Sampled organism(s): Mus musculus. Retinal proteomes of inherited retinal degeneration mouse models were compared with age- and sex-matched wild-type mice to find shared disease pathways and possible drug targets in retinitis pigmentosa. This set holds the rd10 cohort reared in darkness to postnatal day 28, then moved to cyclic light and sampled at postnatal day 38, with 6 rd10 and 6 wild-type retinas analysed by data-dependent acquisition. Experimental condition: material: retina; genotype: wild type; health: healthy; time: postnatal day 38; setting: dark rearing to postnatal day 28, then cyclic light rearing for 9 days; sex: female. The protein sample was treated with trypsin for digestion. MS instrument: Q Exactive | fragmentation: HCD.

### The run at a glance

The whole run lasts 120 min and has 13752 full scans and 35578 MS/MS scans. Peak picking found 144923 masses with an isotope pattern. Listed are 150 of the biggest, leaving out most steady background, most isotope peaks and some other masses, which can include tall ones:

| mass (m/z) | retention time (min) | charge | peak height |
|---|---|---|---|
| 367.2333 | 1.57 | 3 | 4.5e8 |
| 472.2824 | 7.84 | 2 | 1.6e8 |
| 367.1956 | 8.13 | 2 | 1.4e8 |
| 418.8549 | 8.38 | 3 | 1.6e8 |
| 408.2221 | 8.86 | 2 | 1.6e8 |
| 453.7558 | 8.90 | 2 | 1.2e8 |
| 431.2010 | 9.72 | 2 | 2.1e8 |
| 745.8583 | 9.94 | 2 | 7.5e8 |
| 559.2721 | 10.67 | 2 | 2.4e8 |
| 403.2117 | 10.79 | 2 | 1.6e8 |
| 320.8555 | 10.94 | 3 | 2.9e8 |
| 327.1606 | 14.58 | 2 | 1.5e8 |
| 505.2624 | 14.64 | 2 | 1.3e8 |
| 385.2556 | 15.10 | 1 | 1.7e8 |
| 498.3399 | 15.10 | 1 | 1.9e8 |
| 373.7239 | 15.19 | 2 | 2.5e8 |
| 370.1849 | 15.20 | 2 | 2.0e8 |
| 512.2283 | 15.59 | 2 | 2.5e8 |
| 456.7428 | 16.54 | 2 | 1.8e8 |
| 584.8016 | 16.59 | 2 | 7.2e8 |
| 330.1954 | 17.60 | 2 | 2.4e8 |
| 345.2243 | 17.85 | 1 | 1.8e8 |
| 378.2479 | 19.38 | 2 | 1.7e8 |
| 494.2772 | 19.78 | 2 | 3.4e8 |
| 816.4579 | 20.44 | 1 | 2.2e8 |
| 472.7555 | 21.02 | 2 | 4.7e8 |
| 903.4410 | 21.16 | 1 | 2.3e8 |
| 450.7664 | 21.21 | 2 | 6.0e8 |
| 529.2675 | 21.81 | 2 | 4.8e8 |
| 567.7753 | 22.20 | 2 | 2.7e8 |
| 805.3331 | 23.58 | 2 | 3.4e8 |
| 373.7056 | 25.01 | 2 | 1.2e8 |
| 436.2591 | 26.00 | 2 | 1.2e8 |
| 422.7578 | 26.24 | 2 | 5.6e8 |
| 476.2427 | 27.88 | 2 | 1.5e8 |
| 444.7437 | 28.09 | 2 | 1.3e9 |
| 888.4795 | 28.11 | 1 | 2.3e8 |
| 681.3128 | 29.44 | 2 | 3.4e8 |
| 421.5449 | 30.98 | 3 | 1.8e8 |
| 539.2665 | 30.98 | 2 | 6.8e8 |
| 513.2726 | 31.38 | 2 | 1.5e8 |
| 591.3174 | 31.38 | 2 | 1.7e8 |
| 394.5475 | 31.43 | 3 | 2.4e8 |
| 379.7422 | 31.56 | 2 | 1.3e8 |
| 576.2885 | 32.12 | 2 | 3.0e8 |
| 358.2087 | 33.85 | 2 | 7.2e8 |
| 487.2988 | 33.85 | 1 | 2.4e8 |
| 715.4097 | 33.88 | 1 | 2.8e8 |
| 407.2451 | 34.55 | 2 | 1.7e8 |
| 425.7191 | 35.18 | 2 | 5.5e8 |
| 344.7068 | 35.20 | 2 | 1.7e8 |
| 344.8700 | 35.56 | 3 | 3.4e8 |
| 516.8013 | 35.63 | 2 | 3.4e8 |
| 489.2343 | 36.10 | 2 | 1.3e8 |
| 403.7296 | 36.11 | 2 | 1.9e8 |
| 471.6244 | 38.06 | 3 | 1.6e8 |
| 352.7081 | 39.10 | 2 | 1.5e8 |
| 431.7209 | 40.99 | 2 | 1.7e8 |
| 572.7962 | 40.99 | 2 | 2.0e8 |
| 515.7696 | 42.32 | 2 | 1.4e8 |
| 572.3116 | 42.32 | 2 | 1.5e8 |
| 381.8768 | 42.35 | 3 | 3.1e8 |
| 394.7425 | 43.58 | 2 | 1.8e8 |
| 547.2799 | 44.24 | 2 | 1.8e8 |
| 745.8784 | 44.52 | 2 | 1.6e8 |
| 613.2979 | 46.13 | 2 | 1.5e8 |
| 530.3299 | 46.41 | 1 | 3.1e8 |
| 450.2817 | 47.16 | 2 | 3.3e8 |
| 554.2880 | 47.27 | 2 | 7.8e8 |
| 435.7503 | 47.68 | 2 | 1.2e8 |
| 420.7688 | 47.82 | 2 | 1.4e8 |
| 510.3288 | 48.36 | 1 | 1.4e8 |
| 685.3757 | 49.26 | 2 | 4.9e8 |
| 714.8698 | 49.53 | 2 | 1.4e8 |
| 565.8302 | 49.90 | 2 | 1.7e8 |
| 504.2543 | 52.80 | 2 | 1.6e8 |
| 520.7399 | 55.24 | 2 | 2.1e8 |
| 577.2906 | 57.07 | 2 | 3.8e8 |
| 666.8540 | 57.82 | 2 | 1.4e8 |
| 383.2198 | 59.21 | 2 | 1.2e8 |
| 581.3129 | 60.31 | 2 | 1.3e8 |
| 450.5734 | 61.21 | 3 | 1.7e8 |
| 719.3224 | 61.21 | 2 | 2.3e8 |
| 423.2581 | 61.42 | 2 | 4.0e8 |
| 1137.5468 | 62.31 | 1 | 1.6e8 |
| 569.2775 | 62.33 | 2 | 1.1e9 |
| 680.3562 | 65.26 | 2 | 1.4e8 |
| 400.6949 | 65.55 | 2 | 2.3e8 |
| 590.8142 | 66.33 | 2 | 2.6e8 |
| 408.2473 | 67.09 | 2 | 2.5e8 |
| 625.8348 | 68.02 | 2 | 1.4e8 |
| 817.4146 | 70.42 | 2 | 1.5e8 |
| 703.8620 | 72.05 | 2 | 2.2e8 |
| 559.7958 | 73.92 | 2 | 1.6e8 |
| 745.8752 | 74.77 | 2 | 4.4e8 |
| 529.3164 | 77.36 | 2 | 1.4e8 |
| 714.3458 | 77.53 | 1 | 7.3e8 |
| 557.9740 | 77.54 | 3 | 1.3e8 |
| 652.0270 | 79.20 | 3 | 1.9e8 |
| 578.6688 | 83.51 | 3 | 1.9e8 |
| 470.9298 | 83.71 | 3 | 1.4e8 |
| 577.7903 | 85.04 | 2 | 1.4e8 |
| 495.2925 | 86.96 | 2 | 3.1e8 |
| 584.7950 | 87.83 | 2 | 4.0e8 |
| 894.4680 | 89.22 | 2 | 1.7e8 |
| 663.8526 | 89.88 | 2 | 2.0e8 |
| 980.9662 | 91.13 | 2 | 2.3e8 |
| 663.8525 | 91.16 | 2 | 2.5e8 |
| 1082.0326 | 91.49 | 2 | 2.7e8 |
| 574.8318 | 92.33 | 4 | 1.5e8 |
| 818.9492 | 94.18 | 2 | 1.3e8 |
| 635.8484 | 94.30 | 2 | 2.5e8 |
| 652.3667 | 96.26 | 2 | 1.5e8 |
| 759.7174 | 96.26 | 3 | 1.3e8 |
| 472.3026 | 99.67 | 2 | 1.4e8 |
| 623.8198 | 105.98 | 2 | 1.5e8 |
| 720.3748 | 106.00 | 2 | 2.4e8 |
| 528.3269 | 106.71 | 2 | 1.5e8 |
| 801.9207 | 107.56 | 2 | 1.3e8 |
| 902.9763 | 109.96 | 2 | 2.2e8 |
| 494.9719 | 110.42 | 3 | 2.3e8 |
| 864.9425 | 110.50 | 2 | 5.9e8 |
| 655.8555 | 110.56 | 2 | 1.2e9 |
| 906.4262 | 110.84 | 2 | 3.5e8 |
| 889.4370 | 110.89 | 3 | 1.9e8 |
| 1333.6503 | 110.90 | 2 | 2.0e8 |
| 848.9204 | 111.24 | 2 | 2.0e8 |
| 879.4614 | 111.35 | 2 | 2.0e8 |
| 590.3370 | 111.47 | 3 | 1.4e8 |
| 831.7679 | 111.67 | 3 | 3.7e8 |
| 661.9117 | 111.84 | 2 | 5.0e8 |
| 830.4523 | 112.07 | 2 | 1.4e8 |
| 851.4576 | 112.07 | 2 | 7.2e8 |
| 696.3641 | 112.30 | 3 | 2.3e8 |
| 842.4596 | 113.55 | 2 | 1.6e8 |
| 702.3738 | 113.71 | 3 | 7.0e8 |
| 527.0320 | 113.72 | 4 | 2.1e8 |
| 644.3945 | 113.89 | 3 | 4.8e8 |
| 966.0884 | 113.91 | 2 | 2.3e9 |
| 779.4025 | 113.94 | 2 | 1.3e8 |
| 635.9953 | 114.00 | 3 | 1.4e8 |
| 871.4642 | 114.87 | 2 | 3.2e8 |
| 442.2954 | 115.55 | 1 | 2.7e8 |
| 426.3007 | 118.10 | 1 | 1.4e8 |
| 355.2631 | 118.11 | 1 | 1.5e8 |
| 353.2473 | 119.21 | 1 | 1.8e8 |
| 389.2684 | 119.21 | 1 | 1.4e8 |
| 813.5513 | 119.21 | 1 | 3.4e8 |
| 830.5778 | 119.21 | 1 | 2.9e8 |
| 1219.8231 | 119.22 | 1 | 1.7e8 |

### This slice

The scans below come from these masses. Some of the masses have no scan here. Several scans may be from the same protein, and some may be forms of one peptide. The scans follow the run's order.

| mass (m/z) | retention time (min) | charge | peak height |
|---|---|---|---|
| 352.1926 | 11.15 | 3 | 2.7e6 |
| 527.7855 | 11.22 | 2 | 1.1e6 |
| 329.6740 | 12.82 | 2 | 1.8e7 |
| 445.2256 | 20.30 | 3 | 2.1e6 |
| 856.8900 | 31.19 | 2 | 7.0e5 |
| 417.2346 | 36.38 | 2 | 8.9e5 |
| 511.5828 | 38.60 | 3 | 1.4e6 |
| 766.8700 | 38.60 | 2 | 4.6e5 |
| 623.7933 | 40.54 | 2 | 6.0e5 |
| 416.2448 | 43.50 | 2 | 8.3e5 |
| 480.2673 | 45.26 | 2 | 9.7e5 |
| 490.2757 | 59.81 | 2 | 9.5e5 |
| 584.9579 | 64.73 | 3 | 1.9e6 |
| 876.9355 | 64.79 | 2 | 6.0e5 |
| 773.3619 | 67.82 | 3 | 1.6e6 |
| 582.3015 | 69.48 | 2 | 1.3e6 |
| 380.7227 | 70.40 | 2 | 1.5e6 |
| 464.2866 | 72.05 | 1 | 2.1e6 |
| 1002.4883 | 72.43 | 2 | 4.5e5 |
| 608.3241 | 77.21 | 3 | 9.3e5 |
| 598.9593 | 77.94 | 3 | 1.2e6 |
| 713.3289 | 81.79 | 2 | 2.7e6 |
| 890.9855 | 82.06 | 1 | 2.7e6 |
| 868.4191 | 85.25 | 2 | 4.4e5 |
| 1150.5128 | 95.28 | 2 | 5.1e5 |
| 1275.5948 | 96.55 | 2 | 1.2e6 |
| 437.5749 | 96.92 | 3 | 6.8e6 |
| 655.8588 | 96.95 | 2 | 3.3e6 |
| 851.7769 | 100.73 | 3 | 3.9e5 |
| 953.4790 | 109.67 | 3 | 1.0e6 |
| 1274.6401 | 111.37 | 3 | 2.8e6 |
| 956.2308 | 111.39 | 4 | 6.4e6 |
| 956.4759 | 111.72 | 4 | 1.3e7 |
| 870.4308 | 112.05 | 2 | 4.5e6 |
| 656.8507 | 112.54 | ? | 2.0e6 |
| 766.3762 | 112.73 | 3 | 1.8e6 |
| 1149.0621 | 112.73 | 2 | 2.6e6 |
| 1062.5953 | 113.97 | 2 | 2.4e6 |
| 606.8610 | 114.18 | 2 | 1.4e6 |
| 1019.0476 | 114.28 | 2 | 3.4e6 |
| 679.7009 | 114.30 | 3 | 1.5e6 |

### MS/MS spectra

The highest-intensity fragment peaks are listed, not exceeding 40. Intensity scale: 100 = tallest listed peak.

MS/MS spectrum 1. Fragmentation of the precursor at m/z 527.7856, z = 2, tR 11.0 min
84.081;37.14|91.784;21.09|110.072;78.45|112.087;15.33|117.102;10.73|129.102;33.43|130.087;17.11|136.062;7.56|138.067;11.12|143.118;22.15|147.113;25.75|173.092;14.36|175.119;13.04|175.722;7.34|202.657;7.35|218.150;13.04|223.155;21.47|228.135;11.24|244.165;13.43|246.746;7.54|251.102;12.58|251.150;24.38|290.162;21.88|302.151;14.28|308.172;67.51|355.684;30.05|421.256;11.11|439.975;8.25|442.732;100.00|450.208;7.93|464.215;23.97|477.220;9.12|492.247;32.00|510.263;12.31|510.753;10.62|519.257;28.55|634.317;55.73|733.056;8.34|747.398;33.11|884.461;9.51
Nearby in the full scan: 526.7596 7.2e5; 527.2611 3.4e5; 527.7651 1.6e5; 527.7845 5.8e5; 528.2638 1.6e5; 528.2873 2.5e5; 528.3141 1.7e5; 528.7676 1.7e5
Proposed sequence: AVHLSSGGQAK (99%)
Marked peaks: 84.08 -> K-NH3 immonium; 110.07 -> H immonium; 129.10 -> y(1)-H2O; 130.09 -> y(1)-NH3; 143.12 -> a(2); 147.11 -> y(1); 218.15 -> y(2); 223.16 -> int. HL-CO; 251.15 -> int. HL; 290.16 -> b(3)-H2O; 308.17 -> b(3); 421.26 -> b(4); 442.73 -> y(9)²⁺; 634.32 -> y(7); 747.40 -> y(8); 884.46 -> y(9)

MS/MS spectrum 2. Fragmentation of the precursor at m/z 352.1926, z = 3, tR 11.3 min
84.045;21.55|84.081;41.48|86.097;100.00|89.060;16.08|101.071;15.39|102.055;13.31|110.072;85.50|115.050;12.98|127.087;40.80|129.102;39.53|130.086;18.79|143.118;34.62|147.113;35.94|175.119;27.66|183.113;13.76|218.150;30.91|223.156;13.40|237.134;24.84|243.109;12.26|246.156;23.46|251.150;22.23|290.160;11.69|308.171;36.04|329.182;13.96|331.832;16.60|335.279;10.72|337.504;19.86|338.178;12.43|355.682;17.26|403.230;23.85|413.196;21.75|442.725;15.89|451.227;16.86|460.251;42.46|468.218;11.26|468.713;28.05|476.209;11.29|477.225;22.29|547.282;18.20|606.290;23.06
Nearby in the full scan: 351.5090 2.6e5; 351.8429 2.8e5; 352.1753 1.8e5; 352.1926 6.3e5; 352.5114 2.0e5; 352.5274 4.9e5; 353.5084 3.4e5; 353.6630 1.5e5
The same neutral mass as scan 1, in a different charge state and at about the same time. Shared peaks include scan 1's b(3), y(1) and y(2).
Proposed sequence: AVHLSSGGQAK (99%)
Marked peaks: 84.05 -> Q-NH3 immonium; 84.08 -> K-NH3 immonium; 86.10 -> L/I immonium; 101.07 -> Q immonium; 110.07 -> H immonium; 115.05 -> int. GG; 129.10 -> y(1)-H2O; 130.09 -> y(1)-NH3; 143.12 -> a(2); 147.11 -> y(1); 218.15 -> y(2); 223.16 -> int. HL-CO; 237.13 -> int. VH; 243.11 -> int. GGQ; 251.15 -> int. HL; 290.16 -> b(3)-H2O; 308.17 -> b(3); 329.18 -> y(3)-NH3; 403.23 -> y(4); 460.25 -> y(5); 547.28 -> y(6)

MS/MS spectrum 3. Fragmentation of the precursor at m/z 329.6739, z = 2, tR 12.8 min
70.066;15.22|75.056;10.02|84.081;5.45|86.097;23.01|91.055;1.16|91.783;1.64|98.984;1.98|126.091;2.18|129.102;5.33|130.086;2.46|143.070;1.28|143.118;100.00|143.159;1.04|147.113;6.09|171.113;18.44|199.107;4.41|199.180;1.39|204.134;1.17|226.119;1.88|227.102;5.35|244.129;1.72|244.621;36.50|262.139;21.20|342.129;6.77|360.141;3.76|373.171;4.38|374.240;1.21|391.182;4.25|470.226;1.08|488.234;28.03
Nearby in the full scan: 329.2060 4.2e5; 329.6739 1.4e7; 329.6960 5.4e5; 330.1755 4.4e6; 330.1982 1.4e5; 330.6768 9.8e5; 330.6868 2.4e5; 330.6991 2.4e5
Proposed sequence: VAPSTSP (80%)
Marked peaks: 70.07 -> P immonium; 143.12 -> a(2); 171.11 -> b(2); 373.17 -> y(4)-H2O; 391.18 -> y(4); 470.23 -> y(5)-H2O; 488.23 -> y(5)

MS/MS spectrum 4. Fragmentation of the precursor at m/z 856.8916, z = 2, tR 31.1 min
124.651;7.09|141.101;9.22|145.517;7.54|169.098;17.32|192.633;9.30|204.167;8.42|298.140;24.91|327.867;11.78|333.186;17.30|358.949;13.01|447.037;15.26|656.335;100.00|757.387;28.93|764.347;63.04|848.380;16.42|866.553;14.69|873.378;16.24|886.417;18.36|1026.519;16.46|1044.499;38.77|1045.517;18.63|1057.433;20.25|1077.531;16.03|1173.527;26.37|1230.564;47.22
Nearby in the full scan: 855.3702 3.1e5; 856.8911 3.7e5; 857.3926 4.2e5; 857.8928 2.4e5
Proposed sequence: GGAPAEGEGTETPPEASR (90%)
Marked peaks: 141.10 -> int. AP-CO; 169.10 -> int. AP; 298.14 -> int. PAE; 333.19 -> y(3); 656.34 -> y(6); 757.39 -> y(7); 764.35 -> y(15)²⁺; 848.38 -> parent-NH3²⁺; 886.42 -> y(8); 1044.50 -> y(10); 1057.43 -> b(12); 1173.53 -> y(11); 1230.56 -> y(12)

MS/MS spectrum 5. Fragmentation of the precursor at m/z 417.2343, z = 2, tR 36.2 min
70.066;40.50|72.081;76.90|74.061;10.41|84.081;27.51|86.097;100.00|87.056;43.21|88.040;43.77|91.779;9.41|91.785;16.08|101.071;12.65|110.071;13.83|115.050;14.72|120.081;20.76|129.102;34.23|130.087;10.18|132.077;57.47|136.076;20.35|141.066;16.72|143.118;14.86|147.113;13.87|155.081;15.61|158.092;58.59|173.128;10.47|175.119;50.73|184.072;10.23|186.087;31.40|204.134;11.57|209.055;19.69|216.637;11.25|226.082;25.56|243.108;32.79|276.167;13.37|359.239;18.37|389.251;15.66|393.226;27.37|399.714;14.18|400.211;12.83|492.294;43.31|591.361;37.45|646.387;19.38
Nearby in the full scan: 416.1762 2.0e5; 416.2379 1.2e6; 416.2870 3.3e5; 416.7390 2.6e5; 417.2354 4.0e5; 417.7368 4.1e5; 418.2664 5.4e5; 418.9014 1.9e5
Proposed sequence: NQVVFAR (98%)
Marked peaks: 72.08 -> V immonium; 87.06 -> a(1); 101.07 -> Q immonium; 120.08 -> F immonium; 158.09 -> y(1)-NH3; 175.12 -> y(1); 226.08 -> b(2)-NH3; 243.11 -> b(2); 393.23 -> y(3); 492.29 -> y(4); 591.36 -> y(5)

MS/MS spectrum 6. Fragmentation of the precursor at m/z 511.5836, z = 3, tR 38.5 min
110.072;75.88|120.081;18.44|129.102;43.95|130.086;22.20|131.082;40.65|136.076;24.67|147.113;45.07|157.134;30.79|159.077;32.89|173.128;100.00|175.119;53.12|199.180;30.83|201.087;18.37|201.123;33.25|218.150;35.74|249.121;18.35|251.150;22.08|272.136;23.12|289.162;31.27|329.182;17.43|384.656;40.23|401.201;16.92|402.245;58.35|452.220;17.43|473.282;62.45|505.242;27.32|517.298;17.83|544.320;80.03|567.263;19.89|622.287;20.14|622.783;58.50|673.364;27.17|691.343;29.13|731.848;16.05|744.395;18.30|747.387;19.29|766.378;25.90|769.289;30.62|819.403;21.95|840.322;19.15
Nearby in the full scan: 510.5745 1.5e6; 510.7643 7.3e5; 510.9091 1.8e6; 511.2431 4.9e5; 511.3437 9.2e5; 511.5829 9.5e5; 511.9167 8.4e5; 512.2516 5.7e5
Proposed sequence: ASLQETHFDSAQAK (90%)
Marked peaks: 110.07 -> H immonium; 120.08 -> F immonium; 129.10 -> y(1)-H2O; 130.09 -> y(1)-NH3; 131.08 -> a(2); 147.11 -> y(1); 159.08 -> b(2); 201.12 -> y(2)-NH3; 218.15 -> y(2); 329.18 -> y(3)-NH3; 452.22 -> y(8)²⁺; 567.26 -> y(10)²⁺; 622.29 -> y(11)-H2O²⁺; 622.78 -> y(11)-NH3²⁺; 766.38 -> y(7)

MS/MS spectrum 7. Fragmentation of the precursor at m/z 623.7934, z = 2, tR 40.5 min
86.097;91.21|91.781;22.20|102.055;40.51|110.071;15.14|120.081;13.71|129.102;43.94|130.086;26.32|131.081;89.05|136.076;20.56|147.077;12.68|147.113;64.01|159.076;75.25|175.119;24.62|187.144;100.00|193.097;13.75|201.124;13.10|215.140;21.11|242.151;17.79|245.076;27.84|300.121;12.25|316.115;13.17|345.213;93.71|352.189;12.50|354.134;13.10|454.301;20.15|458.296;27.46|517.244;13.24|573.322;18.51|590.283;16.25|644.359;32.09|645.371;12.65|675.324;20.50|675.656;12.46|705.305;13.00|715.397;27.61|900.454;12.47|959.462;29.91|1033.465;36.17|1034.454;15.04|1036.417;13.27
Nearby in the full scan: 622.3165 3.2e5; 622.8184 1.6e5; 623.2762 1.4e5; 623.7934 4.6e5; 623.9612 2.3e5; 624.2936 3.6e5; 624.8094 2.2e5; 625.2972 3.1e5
Proposed sequence: SAEDEAADLPTK (99%)
Marked peaks: 86.10 -> L/I immonium; 102.06 -> E immonium; 129.10 -> y(1)-H2O; 130.09 -> y(1)-NH3; 131.08 -> a(2); 147.11 -> y(1); 159.08 -> b(2); 245.08 -> int. ED; 316.12 -> int. AED; 345.21 -> y(3); 458.30 -> y(4); 573.32 -> y(5); 644.36 -> y(6); 715.40 -> y(7); 959.46 -> y(9)

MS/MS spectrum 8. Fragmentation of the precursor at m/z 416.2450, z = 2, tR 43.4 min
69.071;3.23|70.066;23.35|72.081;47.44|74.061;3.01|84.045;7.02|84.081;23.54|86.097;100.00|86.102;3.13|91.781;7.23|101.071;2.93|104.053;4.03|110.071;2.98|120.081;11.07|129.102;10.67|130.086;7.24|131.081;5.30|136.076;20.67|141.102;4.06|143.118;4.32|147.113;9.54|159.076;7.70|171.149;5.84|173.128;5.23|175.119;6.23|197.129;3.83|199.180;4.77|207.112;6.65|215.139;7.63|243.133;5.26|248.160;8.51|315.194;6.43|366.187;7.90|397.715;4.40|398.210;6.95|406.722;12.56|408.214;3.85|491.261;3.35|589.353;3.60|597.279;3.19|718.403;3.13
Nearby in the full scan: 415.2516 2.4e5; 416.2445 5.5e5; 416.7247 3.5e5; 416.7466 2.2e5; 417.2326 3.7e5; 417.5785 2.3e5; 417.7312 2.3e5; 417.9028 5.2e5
Proposed sequence: IEDIITK (90%)
Marked peaks: 74.06 -> T immonium; 84.05 -> E-H2O immonium; 84.08 -> K-NH3 immonium; 86.10 -> L/I immonium; 129.10 -> y(1)-H2O; 130.09 -> y(1)-NH3; 147.11 -> y(1); 215.14 -> a(2); 243.13 -> b(2); 248.16 -> y(2); 589.35 -> y(5); 718.40 -> y(6)

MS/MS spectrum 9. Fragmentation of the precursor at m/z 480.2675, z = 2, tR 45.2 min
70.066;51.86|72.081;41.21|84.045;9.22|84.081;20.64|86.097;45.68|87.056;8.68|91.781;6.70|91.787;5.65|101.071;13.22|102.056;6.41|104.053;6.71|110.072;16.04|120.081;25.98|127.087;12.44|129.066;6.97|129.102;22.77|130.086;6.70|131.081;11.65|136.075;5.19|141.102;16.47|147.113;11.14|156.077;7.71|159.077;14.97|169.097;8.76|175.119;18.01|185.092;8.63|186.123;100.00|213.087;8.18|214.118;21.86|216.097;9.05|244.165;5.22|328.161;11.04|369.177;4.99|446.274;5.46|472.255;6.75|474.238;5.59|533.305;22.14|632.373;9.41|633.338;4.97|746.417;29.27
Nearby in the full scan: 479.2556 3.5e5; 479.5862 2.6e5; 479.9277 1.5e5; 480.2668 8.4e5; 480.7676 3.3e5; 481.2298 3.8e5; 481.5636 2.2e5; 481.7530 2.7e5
Proposed sequence: unassigned

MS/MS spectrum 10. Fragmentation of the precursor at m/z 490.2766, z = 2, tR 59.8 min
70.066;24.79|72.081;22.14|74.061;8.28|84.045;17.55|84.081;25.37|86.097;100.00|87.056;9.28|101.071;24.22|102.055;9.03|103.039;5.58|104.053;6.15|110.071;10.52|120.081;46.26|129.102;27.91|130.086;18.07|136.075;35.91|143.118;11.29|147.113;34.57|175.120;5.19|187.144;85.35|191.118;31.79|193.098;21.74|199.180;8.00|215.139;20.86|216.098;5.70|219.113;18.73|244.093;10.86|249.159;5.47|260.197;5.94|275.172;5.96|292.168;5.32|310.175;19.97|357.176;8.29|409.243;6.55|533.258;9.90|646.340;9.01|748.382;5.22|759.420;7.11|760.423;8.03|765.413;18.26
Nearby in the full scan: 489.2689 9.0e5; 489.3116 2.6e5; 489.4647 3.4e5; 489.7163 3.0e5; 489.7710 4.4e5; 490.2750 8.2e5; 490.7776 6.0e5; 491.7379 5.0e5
Proposed sequence: TLQDIVYK (99%)
Marked peaks: 72.08 -> V immonium; 74.06 -> a(1); 84.05 -> Q-NH3 immonium; 84.08 -> K-NH3 immonium; 86.10 -> L/I immonium; 101.07 -> Q immonium; 129.10 -> y(1)-H2O; 130.09 -> y(1)-NH3; 136.08 -> Y immonium; 147.11 -> y(1); 187.14 -> a(2); 215.14 -> b(2); 216.10 -> int. QD-CO; 244.09 -> int. QD; 310.18 -> y(2); 357.18 -> int. LQD; 409.24 -> y(3); 748.38 -> y(6)-NH3; 765.41 -> y(6)

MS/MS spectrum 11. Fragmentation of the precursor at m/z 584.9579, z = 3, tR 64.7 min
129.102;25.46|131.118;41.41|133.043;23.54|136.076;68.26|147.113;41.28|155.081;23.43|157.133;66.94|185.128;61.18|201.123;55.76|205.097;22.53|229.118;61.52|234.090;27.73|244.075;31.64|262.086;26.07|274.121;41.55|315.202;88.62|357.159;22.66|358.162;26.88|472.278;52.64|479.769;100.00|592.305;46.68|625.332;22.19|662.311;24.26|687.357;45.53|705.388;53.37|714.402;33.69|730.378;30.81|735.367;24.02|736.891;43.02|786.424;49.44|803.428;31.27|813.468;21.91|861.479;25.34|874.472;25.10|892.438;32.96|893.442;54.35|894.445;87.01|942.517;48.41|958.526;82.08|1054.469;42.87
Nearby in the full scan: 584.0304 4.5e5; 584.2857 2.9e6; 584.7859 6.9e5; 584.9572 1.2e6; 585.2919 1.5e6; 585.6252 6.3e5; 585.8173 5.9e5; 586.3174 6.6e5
Proposed sequence: C[Carbamidomethyl]TIEAGYPGVLSSRDK (90%)
Marked peaks: 129.10 -> y(1)-H2O; 133.04 -> a(1); 136.08 -> Y immonium; 147.11 -> y(1); 234.09 -> a(2); 244.08 -> b(2)-H2O; 262.09 -> b(2); 357.16 -> b(3)-H2O; 479.77 -> y(9)²⁺; 592.31 -> y(5); 625.33 -> y(12)²⁺; 705.39 -> y(6); 861.48 -> y(8); 958.53 -> y(9)

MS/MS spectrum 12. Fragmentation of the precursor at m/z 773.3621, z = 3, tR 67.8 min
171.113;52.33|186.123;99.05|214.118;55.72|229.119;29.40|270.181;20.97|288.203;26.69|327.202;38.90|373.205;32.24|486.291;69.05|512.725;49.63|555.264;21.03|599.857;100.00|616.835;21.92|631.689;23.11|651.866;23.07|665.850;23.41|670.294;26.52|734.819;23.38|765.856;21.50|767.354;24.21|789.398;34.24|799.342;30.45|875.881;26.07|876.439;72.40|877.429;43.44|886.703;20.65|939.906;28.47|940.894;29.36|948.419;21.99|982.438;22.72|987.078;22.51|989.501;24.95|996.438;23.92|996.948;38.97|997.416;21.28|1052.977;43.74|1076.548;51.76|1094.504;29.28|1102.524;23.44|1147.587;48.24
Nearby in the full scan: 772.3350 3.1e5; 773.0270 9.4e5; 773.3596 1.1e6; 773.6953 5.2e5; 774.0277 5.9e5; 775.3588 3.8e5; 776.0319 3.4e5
Proposed sequence: NVIIWGNHSSTQYPDVNHAK, carrying a potassium ion in place of a proton (+37.956 Da) at an undetermined site (40%)
Marked peaks: 186.12 -> a(2); 214.12 -> b(2); 327.20 -> b(3); 767.35 -> parent-H2O³⁺; 875.88 -> b(15)²⁺; 939.91 -> y(16)²⁺; 982.44 -> b(17)²⁺; 996.44 -> y(17)²⁺; 996.95 -> y(17)²⁺ 13C; 1052.98 -> y(18)²⁺; 1102.52 -> y(19)²⁺

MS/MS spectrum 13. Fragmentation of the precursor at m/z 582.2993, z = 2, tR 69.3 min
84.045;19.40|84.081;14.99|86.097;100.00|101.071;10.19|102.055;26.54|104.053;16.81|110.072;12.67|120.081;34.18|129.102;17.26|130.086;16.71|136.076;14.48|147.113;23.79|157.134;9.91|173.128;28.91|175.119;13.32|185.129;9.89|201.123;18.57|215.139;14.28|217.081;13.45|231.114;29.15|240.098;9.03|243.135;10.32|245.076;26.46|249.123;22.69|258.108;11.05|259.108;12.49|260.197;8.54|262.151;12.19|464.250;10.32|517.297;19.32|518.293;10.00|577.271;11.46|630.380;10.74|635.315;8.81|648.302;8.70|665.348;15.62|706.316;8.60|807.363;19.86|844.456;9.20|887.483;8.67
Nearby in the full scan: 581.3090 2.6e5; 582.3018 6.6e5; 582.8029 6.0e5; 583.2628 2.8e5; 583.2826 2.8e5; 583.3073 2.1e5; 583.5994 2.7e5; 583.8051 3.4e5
Proposed sequence: EFEQIEQLK (99%)
Marked peaks: 84.05 -> E-H2O immonium; 84.08 -> K-NH3 immonium; 86.10 -> L/I immonium; 101.07 -> Q immonium; 102.06 -> a(1); 120.08 -> F immonium; 129.10 -> y(1)-H2O; 130.09 -> y(1)-NH3; 147.11 -> y(1); 215.14 -> int. IE-CO; 240.10 -> int. EQ-H2O; 243.14 -> int. IE; 249.12 -> a(2); 258.11 -> int. EQ; 259.11 -> b(2)-H2O; 260.20 -> y(2); 517.30 -> y(4); 630.38 -> y(5); 887.48 -> y(7)

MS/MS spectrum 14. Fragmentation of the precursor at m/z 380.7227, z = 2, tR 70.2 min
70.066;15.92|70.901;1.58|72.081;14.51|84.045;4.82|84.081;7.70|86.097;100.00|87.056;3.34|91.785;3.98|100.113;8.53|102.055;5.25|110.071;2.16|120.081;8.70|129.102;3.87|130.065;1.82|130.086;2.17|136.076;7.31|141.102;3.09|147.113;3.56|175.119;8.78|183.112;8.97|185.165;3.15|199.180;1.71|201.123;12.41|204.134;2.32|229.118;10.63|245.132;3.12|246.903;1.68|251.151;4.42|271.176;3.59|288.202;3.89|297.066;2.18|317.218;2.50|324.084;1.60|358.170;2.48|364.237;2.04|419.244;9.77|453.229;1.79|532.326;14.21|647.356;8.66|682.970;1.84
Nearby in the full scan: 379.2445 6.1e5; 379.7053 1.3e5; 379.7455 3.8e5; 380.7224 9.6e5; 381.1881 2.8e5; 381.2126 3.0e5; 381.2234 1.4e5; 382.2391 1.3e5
Proposed sequence: unassigned

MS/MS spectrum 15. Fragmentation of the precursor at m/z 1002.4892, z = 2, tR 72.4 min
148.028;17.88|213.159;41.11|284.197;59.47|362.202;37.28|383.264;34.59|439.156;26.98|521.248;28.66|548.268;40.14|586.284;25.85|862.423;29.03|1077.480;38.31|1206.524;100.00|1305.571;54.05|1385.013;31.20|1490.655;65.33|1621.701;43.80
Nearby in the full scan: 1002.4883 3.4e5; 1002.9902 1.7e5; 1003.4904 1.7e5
Proposed sequence: VIAVMNAVEENQASGESQK (99%)
Marked peaks: 213.16 -> b(2); 284.20 -> b(3); 362.20 -> y(3); 383.26 -> b(4); 548.27 -> y(5); 1077.48 -> y(10); 1206.52 -> y(11); 1305.57 -> y(12); 1490.66 -> y(14); 1621.70 -> y(15)

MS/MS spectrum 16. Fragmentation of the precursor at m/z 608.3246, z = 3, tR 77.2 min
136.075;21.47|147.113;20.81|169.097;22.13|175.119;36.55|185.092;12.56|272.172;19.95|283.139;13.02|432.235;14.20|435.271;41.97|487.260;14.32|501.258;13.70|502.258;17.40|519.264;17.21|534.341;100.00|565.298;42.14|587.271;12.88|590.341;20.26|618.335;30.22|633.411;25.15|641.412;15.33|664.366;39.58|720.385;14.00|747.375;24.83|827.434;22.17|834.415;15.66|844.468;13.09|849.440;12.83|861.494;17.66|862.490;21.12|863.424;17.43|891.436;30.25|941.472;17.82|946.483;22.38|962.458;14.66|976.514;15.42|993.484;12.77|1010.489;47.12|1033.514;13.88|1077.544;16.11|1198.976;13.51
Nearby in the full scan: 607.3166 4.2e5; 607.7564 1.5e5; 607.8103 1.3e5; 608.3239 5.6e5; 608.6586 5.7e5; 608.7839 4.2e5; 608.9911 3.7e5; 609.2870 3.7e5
Proposed sequence: RFQSVESGANNVVFIR (99%)
Marked peaks: 175.12 -> y(1); 432.24 -> b(3); 435.27 -> y(3); 501.26 -> b(4)-H2O; 519.26 -> b(4); 534.34 -> y(4); 587.27 -> b(11)-NH3²⁺; 590.34 -> a(5); 618.34 -> b(5); 633.41 -> y(5); 747.38 -> b(6); 834.42 -> b(7); 844.47 -> y(7)-NH3; 861.49 -> y(7); 891.44 -> b(8); 962.46 -> b(9)

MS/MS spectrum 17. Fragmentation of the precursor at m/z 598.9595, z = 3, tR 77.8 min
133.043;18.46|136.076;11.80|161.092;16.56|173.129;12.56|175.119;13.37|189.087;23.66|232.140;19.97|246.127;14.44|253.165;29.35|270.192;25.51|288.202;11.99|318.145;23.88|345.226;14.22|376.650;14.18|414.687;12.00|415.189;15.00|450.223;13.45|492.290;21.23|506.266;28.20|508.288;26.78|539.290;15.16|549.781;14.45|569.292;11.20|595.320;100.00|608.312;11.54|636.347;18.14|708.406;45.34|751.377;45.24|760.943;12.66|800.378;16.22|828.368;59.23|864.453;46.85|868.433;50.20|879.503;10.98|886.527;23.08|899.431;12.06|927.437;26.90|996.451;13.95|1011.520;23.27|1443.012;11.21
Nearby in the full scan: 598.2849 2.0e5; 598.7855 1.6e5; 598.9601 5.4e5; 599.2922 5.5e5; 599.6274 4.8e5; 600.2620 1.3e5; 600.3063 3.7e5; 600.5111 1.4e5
Proposed sequence: DNPENTLFLQM[Oxidation]TSLR (70%)
Marked peaks: 175.12 -> y(1); 270.19 -> y(2)-H2O; 288.20 -> y(2); 506.27 -> y(8)²⁺; 751.38 -> y(6); 864.45 -> y(7); 1011.52 -> y(8)

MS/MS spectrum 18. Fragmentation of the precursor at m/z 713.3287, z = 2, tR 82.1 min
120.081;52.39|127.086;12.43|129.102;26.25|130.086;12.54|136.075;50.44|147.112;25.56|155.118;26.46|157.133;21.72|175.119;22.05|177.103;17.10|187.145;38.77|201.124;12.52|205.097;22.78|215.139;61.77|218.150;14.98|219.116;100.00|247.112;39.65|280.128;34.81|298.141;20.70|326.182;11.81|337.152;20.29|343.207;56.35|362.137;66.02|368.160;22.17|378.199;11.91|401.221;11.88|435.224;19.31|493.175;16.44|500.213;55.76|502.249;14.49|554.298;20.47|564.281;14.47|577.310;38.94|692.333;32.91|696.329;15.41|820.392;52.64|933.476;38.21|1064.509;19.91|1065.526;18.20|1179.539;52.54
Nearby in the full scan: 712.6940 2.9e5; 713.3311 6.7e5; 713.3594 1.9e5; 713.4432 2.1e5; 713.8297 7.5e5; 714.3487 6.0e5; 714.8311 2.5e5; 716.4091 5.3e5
Proposed sequence: M[Oxidation]VDMLQDSFPAR (99%)
Marked peaks: 120.08 -> F immonium; 175.12 -> y(1); 219.12 -> a(2); 247.11 -> b(2); 298.14 -> b(3)-CH4SO; 326.18 -> y(3)-NH3; 343.21 -> y(3); 362.14 -> b(3); 493.18 -> b(4); 577.31 -> y(5); 692.33 -> y(6); 820.39 -> y(7); 933.48 -> y(8); 1064.51 -> y(9); 1179.54 -> y(10)

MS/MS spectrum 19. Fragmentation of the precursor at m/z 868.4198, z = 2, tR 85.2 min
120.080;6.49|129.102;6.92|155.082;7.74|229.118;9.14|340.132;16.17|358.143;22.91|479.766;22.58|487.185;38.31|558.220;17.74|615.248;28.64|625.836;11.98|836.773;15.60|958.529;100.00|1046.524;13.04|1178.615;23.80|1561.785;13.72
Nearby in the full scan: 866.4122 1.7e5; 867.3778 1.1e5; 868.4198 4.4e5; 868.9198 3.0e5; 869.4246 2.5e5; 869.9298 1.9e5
Proposed sequence: C[Pyro-carbamidomethyl]TIEAGYPGVLSSRDK (40%)
Marked peaks: 129.10 -> y(1)-H2O; 155.08 -> int. PG; 340.13 -> b(3)-H2O; 358.14 -> b(3); 479.77 -> y(9)²⁺; 487.19 -> b(4); 558.22 -> b(5); 615.25 -> b(6); 958.53 -> y(9); 1178.62 -> y(11)

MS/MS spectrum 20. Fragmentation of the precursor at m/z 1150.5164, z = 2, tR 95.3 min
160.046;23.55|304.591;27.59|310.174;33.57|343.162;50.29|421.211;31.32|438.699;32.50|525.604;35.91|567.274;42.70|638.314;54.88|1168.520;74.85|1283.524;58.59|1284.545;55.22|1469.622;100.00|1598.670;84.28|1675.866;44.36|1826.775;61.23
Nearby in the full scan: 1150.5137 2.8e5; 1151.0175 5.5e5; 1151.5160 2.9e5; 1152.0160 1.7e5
Proposed sequence: TATSLDLEWDNSEAEAQEYK (90%)
Marked peaks: 310.17 -> y(2); 343.16 -> b(4)-H2O; 421.21 -> y(3)-H2O; 567.27 -> y(4); 638.31 -> y(5); 1168.52 -> y(10); 1283.52 -> y(11); 1469.62 -> y(12); 1598.67 -> y(13); 1826.78 -> y(15)

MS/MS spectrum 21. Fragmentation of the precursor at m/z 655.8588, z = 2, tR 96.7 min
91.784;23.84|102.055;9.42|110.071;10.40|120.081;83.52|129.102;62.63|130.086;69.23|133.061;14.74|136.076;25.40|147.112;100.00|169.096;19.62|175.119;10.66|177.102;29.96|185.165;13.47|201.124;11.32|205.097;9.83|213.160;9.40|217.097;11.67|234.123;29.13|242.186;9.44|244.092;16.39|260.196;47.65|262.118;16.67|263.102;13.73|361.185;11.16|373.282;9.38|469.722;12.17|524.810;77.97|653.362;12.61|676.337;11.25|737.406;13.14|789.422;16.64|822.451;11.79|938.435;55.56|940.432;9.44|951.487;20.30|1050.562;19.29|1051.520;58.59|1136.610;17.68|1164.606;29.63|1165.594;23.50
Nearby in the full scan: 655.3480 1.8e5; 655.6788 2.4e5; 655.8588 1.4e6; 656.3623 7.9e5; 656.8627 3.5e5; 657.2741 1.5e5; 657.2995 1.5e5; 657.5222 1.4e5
Proposed sequence: FDVGRAYELLK (90%)
Marked peaks: 102.06 -> E immonium; 120.08 -> F immonium; 129.10 -> y(1)-H2O; 130.09 -> y(1)-NH3; 136.08 -> Y immonium; 147.11 -> y(1); 242.19 -> y(2)-H2O; 260.20 -> y(2); 263.10 -> b(2); 373.28 -> y(3); 469.72 -> b(8)²⁺; 524.81 -> y(9)²⁺; 938.44 -> b(8); 1051.52 -> b(9); 1136.61 -> a(10); 1164.61 -> b(10)

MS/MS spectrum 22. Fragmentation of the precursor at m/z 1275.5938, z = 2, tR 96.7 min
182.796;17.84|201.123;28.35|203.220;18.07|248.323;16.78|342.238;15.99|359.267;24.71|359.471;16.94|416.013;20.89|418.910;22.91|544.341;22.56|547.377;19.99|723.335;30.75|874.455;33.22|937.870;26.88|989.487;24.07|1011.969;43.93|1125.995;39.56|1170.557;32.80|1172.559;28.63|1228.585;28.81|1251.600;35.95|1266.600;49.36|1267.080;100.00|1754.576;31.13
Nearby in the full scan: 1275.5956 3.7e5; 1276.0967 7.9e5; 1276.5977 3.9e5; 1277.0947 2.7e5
Proposed sequence: SIVNN[Deamidated]GHSFNVEFDDSQDNAVLK (75%) or SIVN[Deamidated]NGHSFNVEFDDSQDNAVLK (10%)
Marked peaks under the best match: 201.12 -> b(2); 342.24 -> y(3)-NH3; 359.27 -> y(3); 544.34 -> y(5); 723.34 -> b(7); 874.46 -> y(8); 989.49 -> y(9); 1126.00 -> y(20)²⁺; 1170.56 -> b(11); 1251.60 -> y(11); 1266.60 -> parent-H2O²⁺; 1267.08 -> parent-NH3²⁺

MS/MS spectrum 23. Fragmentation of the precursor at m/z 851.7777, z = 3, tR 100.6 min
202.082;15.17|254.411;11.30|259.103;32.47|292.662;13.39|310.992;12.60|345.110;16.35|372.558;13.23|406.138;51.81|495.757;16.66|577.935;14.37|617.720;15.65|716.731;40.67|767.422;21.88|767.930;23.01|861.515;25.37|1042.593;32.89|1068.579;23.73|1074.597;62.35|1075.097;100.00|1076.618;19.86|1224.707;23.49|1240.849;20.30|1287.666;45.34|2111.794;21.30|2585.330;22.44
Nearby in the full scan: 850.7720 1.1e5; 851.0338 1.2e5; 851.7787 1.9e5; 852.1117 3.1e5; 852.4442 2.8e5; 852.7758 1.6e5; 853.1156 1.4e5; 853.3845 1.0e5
Proposed sequence: NSGM[Oxidation]PPGAAAIAVLPVTLDTPM[Oxidation]NRK (60%)
Marked peaks: 202.08 -> b(2); 259.10 -> b(3); 406.14 -> b(4); 495.76 -> y(8)²⁺; 1042.59 -> y(21)-CH4SO²⁺; 1074.60 -> y(21)²⁺; 1075.10 -> y(21)²⁺ 13C; 1287.67 -> y(11)

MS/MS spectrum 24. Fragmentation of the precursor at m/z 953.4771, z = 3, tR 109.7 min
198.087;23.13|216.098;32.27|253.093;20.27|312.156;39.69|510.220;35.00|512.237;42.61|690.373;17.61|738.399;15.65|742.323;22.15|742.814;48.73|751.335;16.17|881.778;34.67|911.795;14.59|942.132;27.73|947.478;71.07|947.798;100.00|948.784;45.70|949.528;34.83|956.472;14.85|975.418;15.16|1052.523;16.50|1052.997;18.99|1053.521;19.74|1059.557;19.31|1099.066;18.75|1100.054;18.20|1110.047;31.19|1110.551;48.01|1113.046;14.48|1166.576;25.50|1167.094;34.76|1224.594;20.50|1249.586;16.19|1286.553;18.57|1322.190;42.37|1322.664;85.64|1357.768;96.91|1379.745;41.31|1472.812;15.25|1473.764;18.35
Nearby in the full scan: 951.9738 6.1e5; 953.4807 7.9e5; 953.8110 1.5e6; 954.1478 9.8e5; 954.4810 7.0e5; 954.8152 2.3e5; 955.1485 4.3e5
Proposed sequence: QSPVDIDTATAQHDPALQPLLISYDK with a sodium ion in place of a proton (+21.982 Da) (unlocalised) (40%)
Marked peaks: 198.09 -> b(2)-H2O; 216.10 -> b(2); 253.09 -> int. HD; 312.16 -> int. PVD; 510.22 -> b(5)-NH3; 512.24 -> y(4); 738.40 -> y(6); 742.32 -> b(14)-H2O²⁺; 742.81 -> b(14)-NH3²⁺; 751.34 -> b(14)²⁺; 881.78 -> y(24)³⁺; 947.48 -> parent-H2O³⁺; 947.80 -> parent-NH3³⁺; 1059.56 -> y(9)-NH3; 1110.05 -> y(20)²⁺; 1110.55 -> y(20)²⁺ 13C; 1166.58 -> y(21)²⁺; 1249.59 -> b(12); 1322.19 -> y(24)²⁺; 1357.77 -> y(12); 1472.81 -> y(13)

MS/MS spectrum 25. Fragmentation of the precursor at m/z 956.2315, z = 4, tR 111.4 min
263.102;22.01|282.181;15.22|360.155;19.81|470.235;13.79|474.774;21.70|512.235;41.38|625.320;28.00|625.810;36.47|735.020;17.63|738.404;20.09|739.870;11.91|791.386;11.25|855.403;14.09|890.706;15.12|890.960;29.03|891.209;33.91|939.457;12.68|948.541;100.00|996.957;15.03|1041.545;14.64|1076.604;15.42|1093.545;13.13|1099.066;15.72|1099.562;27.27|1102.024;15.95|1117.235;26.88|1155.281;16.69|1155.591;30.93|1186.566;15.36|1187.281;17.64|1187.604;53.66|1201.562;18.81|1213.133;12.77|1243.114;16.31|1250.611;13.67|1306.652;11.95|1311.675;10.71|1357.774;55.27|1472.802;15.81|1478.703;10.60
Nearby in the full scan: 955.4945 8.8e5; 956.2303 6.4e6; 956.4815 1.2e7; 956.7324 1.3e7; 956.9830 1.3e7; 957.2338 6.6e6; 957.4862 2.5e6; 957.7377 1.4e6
Proposed sequence: DFPIANGDRQSPVDIDTATAQHDPALQPLLISYDK (99%)
Marked peaks: 263.10 -> b(2); 282.18 -> int. PIA; 360.16 -> b(3); 474.77 -> y(8)²⁺; 512.24 -> y(4); 625.32 -> y(5); 738.40 -> y(6); 890.71 -> y(33)⁴⁺; 890.96 -> y(33)⁴⁺ 13C; 891.21 -> y(33)⁴⁺ 13C2; 948.54 -> y(8); 1041.55 -> y(19)²⁺; 1076.60 -> y(9); 1093.55 -> y(30)³⁺; 1099.07 -> y(20)²⁺; 1099.56 -> y(20)²⁺ 13C; 1117.24 -> y(31)³⁺; 1155.59 -> y(21)²⁺; 1187.28 -> y(33)³⁺; 1187.60 -> b(33)³⁺; 1201.56 -> b(11); 1213.13 -> y(22)²⁺; 1357.77 -> y(12); 1472.80 -> y(13)

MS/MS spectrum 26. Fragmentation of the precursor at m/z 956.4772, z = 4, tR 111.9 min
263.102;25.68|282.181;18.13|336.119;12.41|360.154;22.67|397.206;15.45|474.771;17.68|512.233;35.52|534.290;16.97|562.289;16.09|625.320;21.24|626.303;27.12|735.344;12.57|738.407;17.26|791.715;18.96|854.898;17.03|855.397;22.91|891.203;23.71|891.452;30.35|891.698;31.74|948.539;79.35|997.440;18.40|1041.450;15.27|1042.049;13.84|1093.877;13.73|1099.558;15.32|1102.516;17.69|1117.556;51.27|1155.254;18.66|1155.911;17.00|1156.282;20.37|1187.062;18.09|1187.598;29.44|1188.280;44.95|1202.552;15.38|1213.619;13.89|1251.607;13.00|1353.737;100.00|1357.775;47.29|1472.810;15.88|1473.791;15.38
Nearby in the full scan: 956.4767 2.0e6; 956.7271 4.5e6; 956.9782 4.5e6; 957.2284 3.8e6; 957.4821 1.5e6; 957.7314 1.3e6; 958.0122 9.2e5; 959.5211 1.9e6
Against scan 25, this peptide measures about 0.98 Da heavier. The peaks in common include that scan's b(3), y(4), y(5), y(6), y(8), y(8)²⁺, y(12) and y(13). Moved by the same mass, divided by the ion's charge: that scan's b(11) to 1202.55, y(30)³⁺ to 1093.88, y(31)³⁺ to 1117.56, y(33)³⁺ to 1187.60.
Proposed sequence: DFPIAN[Deamidated]GDRQSPVDIDTATAQHDPALQPLLISYDK (75%) or DFPIANGDRQSPVDIDTATAQ[Deamidated]HDPALQPLLISYDK (5%)
Marked peaks under the best match: 263.10 -> b(2); 282.18 -> int. PIA; 360.15 -> b(3); 397.21 -> int. PIAN[Deamidated]; 474.77 -> y(8)²⁺; 512.23 -> y(4); 625.32 -> y(5); 738.41 -> y(6); 948.54 -> y(8); 1093.88 -> y(30)³⁺; 1117.56 -> y(31)³⁺; 1155.25 -> y(32)³⁺; 1187.60 -> y(33)³⁺; 1202.55 -> b(11); 1357.78 -> y(12); 1472.81 -> y(13)

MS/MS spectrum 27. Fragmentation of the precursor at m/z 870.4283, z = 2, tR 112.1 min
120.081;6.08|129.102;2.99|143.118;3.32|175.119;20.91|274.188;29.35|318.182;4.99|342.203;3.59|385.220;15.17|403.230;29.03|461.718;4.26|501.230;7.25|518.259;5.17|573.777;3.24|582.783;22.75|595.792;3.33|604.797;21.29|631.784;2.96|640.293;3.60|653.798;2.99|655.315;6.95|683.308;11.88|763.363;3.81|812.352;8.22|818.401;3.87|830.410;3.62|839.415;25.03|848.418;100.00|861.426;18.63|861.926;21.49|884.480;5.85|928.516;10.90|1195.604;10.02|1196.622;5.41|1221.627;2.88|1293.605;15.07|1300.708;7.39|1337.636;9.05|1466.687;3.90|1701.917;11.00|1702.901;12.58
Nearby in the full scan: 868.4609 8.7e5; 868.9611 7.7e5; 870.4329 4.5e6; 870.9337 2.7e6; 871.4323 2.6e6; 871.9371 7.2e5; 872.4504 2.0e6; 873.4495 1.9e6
Proposed sequence: VPERWPC[Carbamidomethyl]SPEVEVR (60%)
Marked peaks: 175.12 -> y(1); 274.19 -> y(2); 385.22 -> y(3)-H2O; 403.23 -> y(3); 763.36 -> y(12)-H2O²⁺; 861.43 -> parent-H2O²⁺; 861.93 -> parent-NH3²⁺; 1337.64 -> b(11); 1466.69 -> b(12)

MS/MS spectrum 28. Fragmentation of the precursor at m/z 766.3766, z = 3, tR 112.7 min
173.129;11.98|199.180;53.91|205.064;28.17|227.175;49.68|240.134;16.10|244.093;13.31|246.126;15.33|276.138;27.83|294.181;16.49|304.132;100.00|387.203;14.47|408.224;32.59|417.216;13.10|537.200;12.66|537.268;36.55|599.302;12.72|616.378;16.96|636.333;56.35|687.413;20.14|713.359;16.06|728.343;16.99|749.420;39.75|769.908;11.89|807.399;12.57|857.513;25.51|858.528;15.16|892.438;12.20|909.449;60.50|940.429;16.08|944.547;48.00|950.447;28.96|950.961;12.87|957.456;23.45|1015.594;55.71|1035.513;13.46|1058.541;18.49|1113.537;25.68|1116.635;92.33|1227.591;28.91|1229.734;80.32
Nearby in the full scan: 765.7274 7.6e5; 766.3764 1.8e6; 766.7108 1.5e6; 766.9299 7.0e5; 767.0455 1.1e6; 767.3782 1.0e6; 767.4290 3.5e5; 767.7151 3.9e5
Proposed sequence: LLENEETQINGFC[Carbamidomethyl]IVENFK (99%)
Marked peaks: 199.18 -> a(2); 227.18 -> b(2); 244.09 -> int. EN; 294.18 -> y(2); 408.22 -> y(3); 537.27 -> y(4); 599.30 -> b(5); 636.33 -> y(5); 728.34 -> b(6); 749.42 -> y(6); 909.45 -> y(7); 940.43 -> b(8)-NH3; 957.46 -> b(8); 1113.54 -> y(9); 1227.59 -> y(10)

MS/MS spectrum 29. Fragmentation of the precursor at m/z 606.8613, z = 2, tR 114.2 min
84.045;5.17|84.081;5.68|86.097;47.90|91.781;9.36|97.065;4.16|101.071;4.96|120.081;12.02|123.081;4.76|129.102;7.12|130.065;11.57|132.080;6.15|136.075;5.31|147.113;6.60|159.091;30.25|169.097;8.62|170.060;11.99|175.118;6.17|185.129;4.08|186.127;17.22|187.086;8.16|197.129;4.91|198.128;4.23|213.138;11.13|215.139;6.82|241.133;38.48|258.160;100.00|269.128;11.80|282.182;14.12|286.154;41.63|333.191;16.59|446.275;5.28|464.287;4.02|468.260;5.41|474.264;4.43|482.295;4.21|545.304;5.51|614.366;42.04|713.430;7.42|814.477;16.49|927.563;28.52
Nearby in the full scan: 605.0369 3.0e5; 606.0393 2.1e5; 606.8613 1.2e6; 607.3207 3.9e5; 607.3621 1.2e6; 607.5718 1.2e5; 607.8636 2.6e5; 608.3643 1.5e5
Proposed sequence: WVITVPAIWK (80%) or WVLTVPAIWK (15%)
Marked peaks under the best match: 84.08 -> K-NH3 immonium; 86.10 -> L/I immonium; 129.10 -> y(1)-H2O; 147.11 -> y(1); 159.09 -> W immonium; 169.10 -> int. PA; 185.13 -> int. AI; 197.13 -> int. VP; 215.14 -> int. IT; 258.16 -> a(2); 282.18 -> int. PAI; 286.15 -> b(2); 333.19 -> y(2); 446.28 -> y(3); 464.29 -> y(8)²⁺; 468.26 -> int. PAIW; 614.37 -> y(5); 713.43 -> y(6); 814.48 -> y(7); 927.56 -> y(8)

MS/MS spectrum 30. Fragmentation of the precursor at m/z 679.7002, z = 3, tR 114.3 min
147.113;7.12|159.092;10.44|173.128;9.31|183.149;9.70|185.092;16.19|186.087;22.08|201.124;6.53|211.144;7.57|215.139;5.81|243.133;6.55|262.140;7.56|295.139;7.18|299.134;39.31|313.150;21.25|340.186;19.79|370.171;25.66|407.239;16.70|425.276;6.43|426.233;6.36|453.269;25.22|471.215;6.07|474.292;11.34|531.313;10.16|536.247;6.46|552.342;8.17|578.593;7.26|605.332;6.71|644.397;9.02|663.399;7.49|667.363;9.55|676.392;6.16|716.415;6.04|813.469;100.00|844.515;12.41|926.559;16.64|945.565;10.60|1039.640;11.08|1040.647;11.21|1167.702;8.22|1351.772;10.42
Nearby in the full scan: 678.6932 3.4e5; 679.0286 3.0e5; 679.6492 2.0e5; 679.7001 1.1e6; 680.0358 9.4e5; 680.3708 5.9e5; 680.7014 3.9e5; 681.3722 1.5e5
Proposed sequence: [Acetyl]-AANATTNPSQLLPLELVDK (99%)
Marked peaks: 147.11 -> y(1); 183.15 -> int. LP-CO; 185.09 -> b(2); 186.09 -> int. AN; 211.14 -> int. LP; 215.14 -> int. LE-CO; 243.13 -> int. LE; 262.14 -> y(2); 295.14 -> int. TNP-H2O; 299.13 -> b(3); 313.15 -> int. TNP; 340.19 -> int. PLE; 370.17 -> b(4); 407.24 -> y(7)²⁺; 426.23 -> int. PSQL; 453.27 -> int. LPLE; 471.22 -> b(5); 474.29 -> y(4); 552.34 -> int. PLELV; 667.36 -> int. PLELVD; 676.39 -> y(12)²⁺; 716.42 -> y(6); 813.47 -> y(7); 926.56 -> y(8); 1039.64 -> y(9); 1040.65 -> y(9) 13C; 1167.70 -> y(10); 1351.77 -> y(12)

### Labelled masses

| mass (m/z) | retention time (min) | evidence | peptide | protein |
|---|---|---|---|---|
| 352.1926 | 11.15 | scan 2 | AVHLSSGGQAK | Crygs |
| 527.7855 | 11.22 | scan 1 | AVHLSSGGQAK | Crygs |
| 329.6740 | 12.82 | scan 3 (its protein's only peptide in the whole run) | VAPSTSP (uncertain) | Pilrb1, if the peptide is right (rests on one peptide) |
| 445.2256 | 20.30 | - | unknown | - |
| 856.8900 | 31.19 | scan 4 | GGAPAEGEGTETPPEASR | Dnmt3a |
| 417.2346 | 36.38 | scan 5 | NQVVFAR | Erp44 |
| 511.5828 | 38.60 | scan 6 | ASLQETHFDSAQAK | Ubxn7 |
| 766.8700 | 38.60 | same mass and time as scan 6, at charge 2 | ASLQETHFDSAQAK | Ubxn7 |
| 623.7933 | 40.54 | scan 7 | SAEDEAADLPTK | Pcnp |
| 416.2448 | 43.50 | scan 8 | IEDIITK | Rgs6 (or a close relative) |
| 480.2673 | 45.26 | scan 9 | unknown | - |
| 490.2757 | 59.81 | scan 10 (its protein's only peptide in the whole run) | TLQDIVYK | Bmi1 (or a close relative) (rests on one peptide) |
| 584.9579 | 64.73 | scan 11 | C[Carbamidomethyl]TIEAGYPGVLSSRDK | Rlbp1 |
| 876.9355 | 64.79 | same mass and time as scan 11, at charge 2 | C[Carbamidomethyl]TIEAGYPGVLSSRDK | Rlbp1 |
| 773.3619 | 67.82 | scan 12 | NVIIWGNHSSTQYPDVNHAK with a potassium ion in place of a proton (+37.956 Da) (unlocalised) (only a guess) | Mdh1, if the peptide is right |
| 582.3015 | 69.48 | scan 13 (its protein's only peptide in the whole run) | EFEQIEQLK | Emb (rests on one peptide) |
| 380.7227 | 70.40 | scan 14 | unknown | - |
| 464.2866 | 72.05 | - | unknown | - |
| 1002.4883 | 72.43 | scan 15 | VIAVMNAVEENQASGESQK | Dnmt3a |
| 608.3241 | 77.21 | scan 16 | RFQSVESGANNVVFIR | Thumpd1 |
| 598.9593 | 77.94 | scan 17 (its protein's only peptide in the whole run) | DNPENTLFLQM[Oxidation]TSLR (uncertain) | IgA heavy chain variable region (K7TDP0), if the peptide is right (rests on one peptide) |
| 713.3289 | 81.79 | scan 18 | M[Oxidation]VDMLQDSFPAR | Rlbp1 |
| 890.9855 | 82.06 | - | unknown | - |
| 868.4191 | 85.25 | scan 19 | C[Pyro-carbamidomethyl]TIEAGYPGVLSSRDK (only a guess) | Rlbp1, if the peptide is right |
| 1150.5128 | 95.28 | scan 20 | TATSLDLEWDNSEAEAQEYK | Tnr |
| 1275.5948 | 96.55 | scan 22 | SIVNN[Deamidated]GHSFNVEFDDSQDNAVLK (site uncertain) | Ca2 |
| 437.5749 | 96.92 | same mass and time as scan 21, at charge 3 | FDVGRAYELLK | Rlbp1 |
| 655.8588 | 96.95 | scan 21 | FDVGRAYELLK | Rlbp1 |
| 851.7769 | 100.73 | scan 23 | NSGM[Oxidation]PPGAAAIAVLPVTLDTPM[Oxidation]NRK (uncertain) | Qdpr, if the peptide is right |
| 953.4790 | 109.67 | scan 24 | QSPVDIDTATAQHDPALQPLLISYDK with a sodium ion in place of a proton (+21.982 Da) (unlocalised) (only a guess) | Ca2, if the peptide is right |
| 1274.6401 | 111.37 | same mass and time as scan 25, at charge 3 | DFPIANGDRQSPVDIDTATAQHDPALQPLLISYDK | Ca2 |
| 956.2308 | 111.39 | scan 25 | DFPIANGDRQSPVDIDTATAQHDPALQPLLISYDK | Ca2 |
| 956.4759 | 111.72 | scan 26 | DFPIAN[Deamidated]GDRQSPVDIDTATAQHDPALQPLLISYDK (site uncertain) | Ca2 |
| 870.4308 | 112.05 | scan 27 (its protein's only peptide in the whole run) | VPERWPC[Carbamidomethyl]SPEVEVR (uncertain) | Uncharacterized protein (Q3UUH9), if the peptide is right (rests on one peptide) |
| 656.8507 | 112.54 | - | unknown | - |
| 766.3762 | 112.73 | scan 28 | LLENEETQINGFC[Carbamidomethyl]IVENFK | Rlbp1 |
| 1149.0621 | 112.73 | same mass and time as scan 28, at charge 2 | LLENEETQINGFC[Carbamidomethyl]IVENFK | Rlbp1 |
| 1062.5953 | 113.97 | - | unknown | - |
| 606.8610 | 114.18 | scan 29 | WVITVPAIWK (I or L uncertain) | Hspa12a (or a close relative) |
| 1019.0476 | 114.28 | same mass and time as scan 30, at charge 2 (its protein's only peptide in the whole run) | [Acetyl]-AANATTNPSQLLPLELVDK | Lsm5 (rests on one peptide) |
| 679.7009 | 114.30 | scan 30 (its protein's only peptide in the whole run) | [Acetyl]-AANATTNPSQLLPLELVDK | Lsm5 (rests on one peptide) |

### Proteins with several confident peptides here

- Scans 4 and 15: 2 peptides of DNA (cytosine-5)-methyltransferase 3A (Dnmt3a, O88508). These scans cover residues 109-126 and 216-234 of its 908 residues.
- Scans 11, 18, 21 and 28: 4 peptides of Retinaldehyde-binding protein 1 (Rlbp1, Q9Z275). These scans cover residues 105-115, 138-153, 187-205 and 223-234 of its 317 residues. Scan 19 may belong here too.
- Scans 22, 25 and 26: 2 peptides of Carbonic anhydrase 2 (Ca2, P00920). These scans cover residues 19-53 and 58-80 of its 260 residues. Scan 24 may belong here too.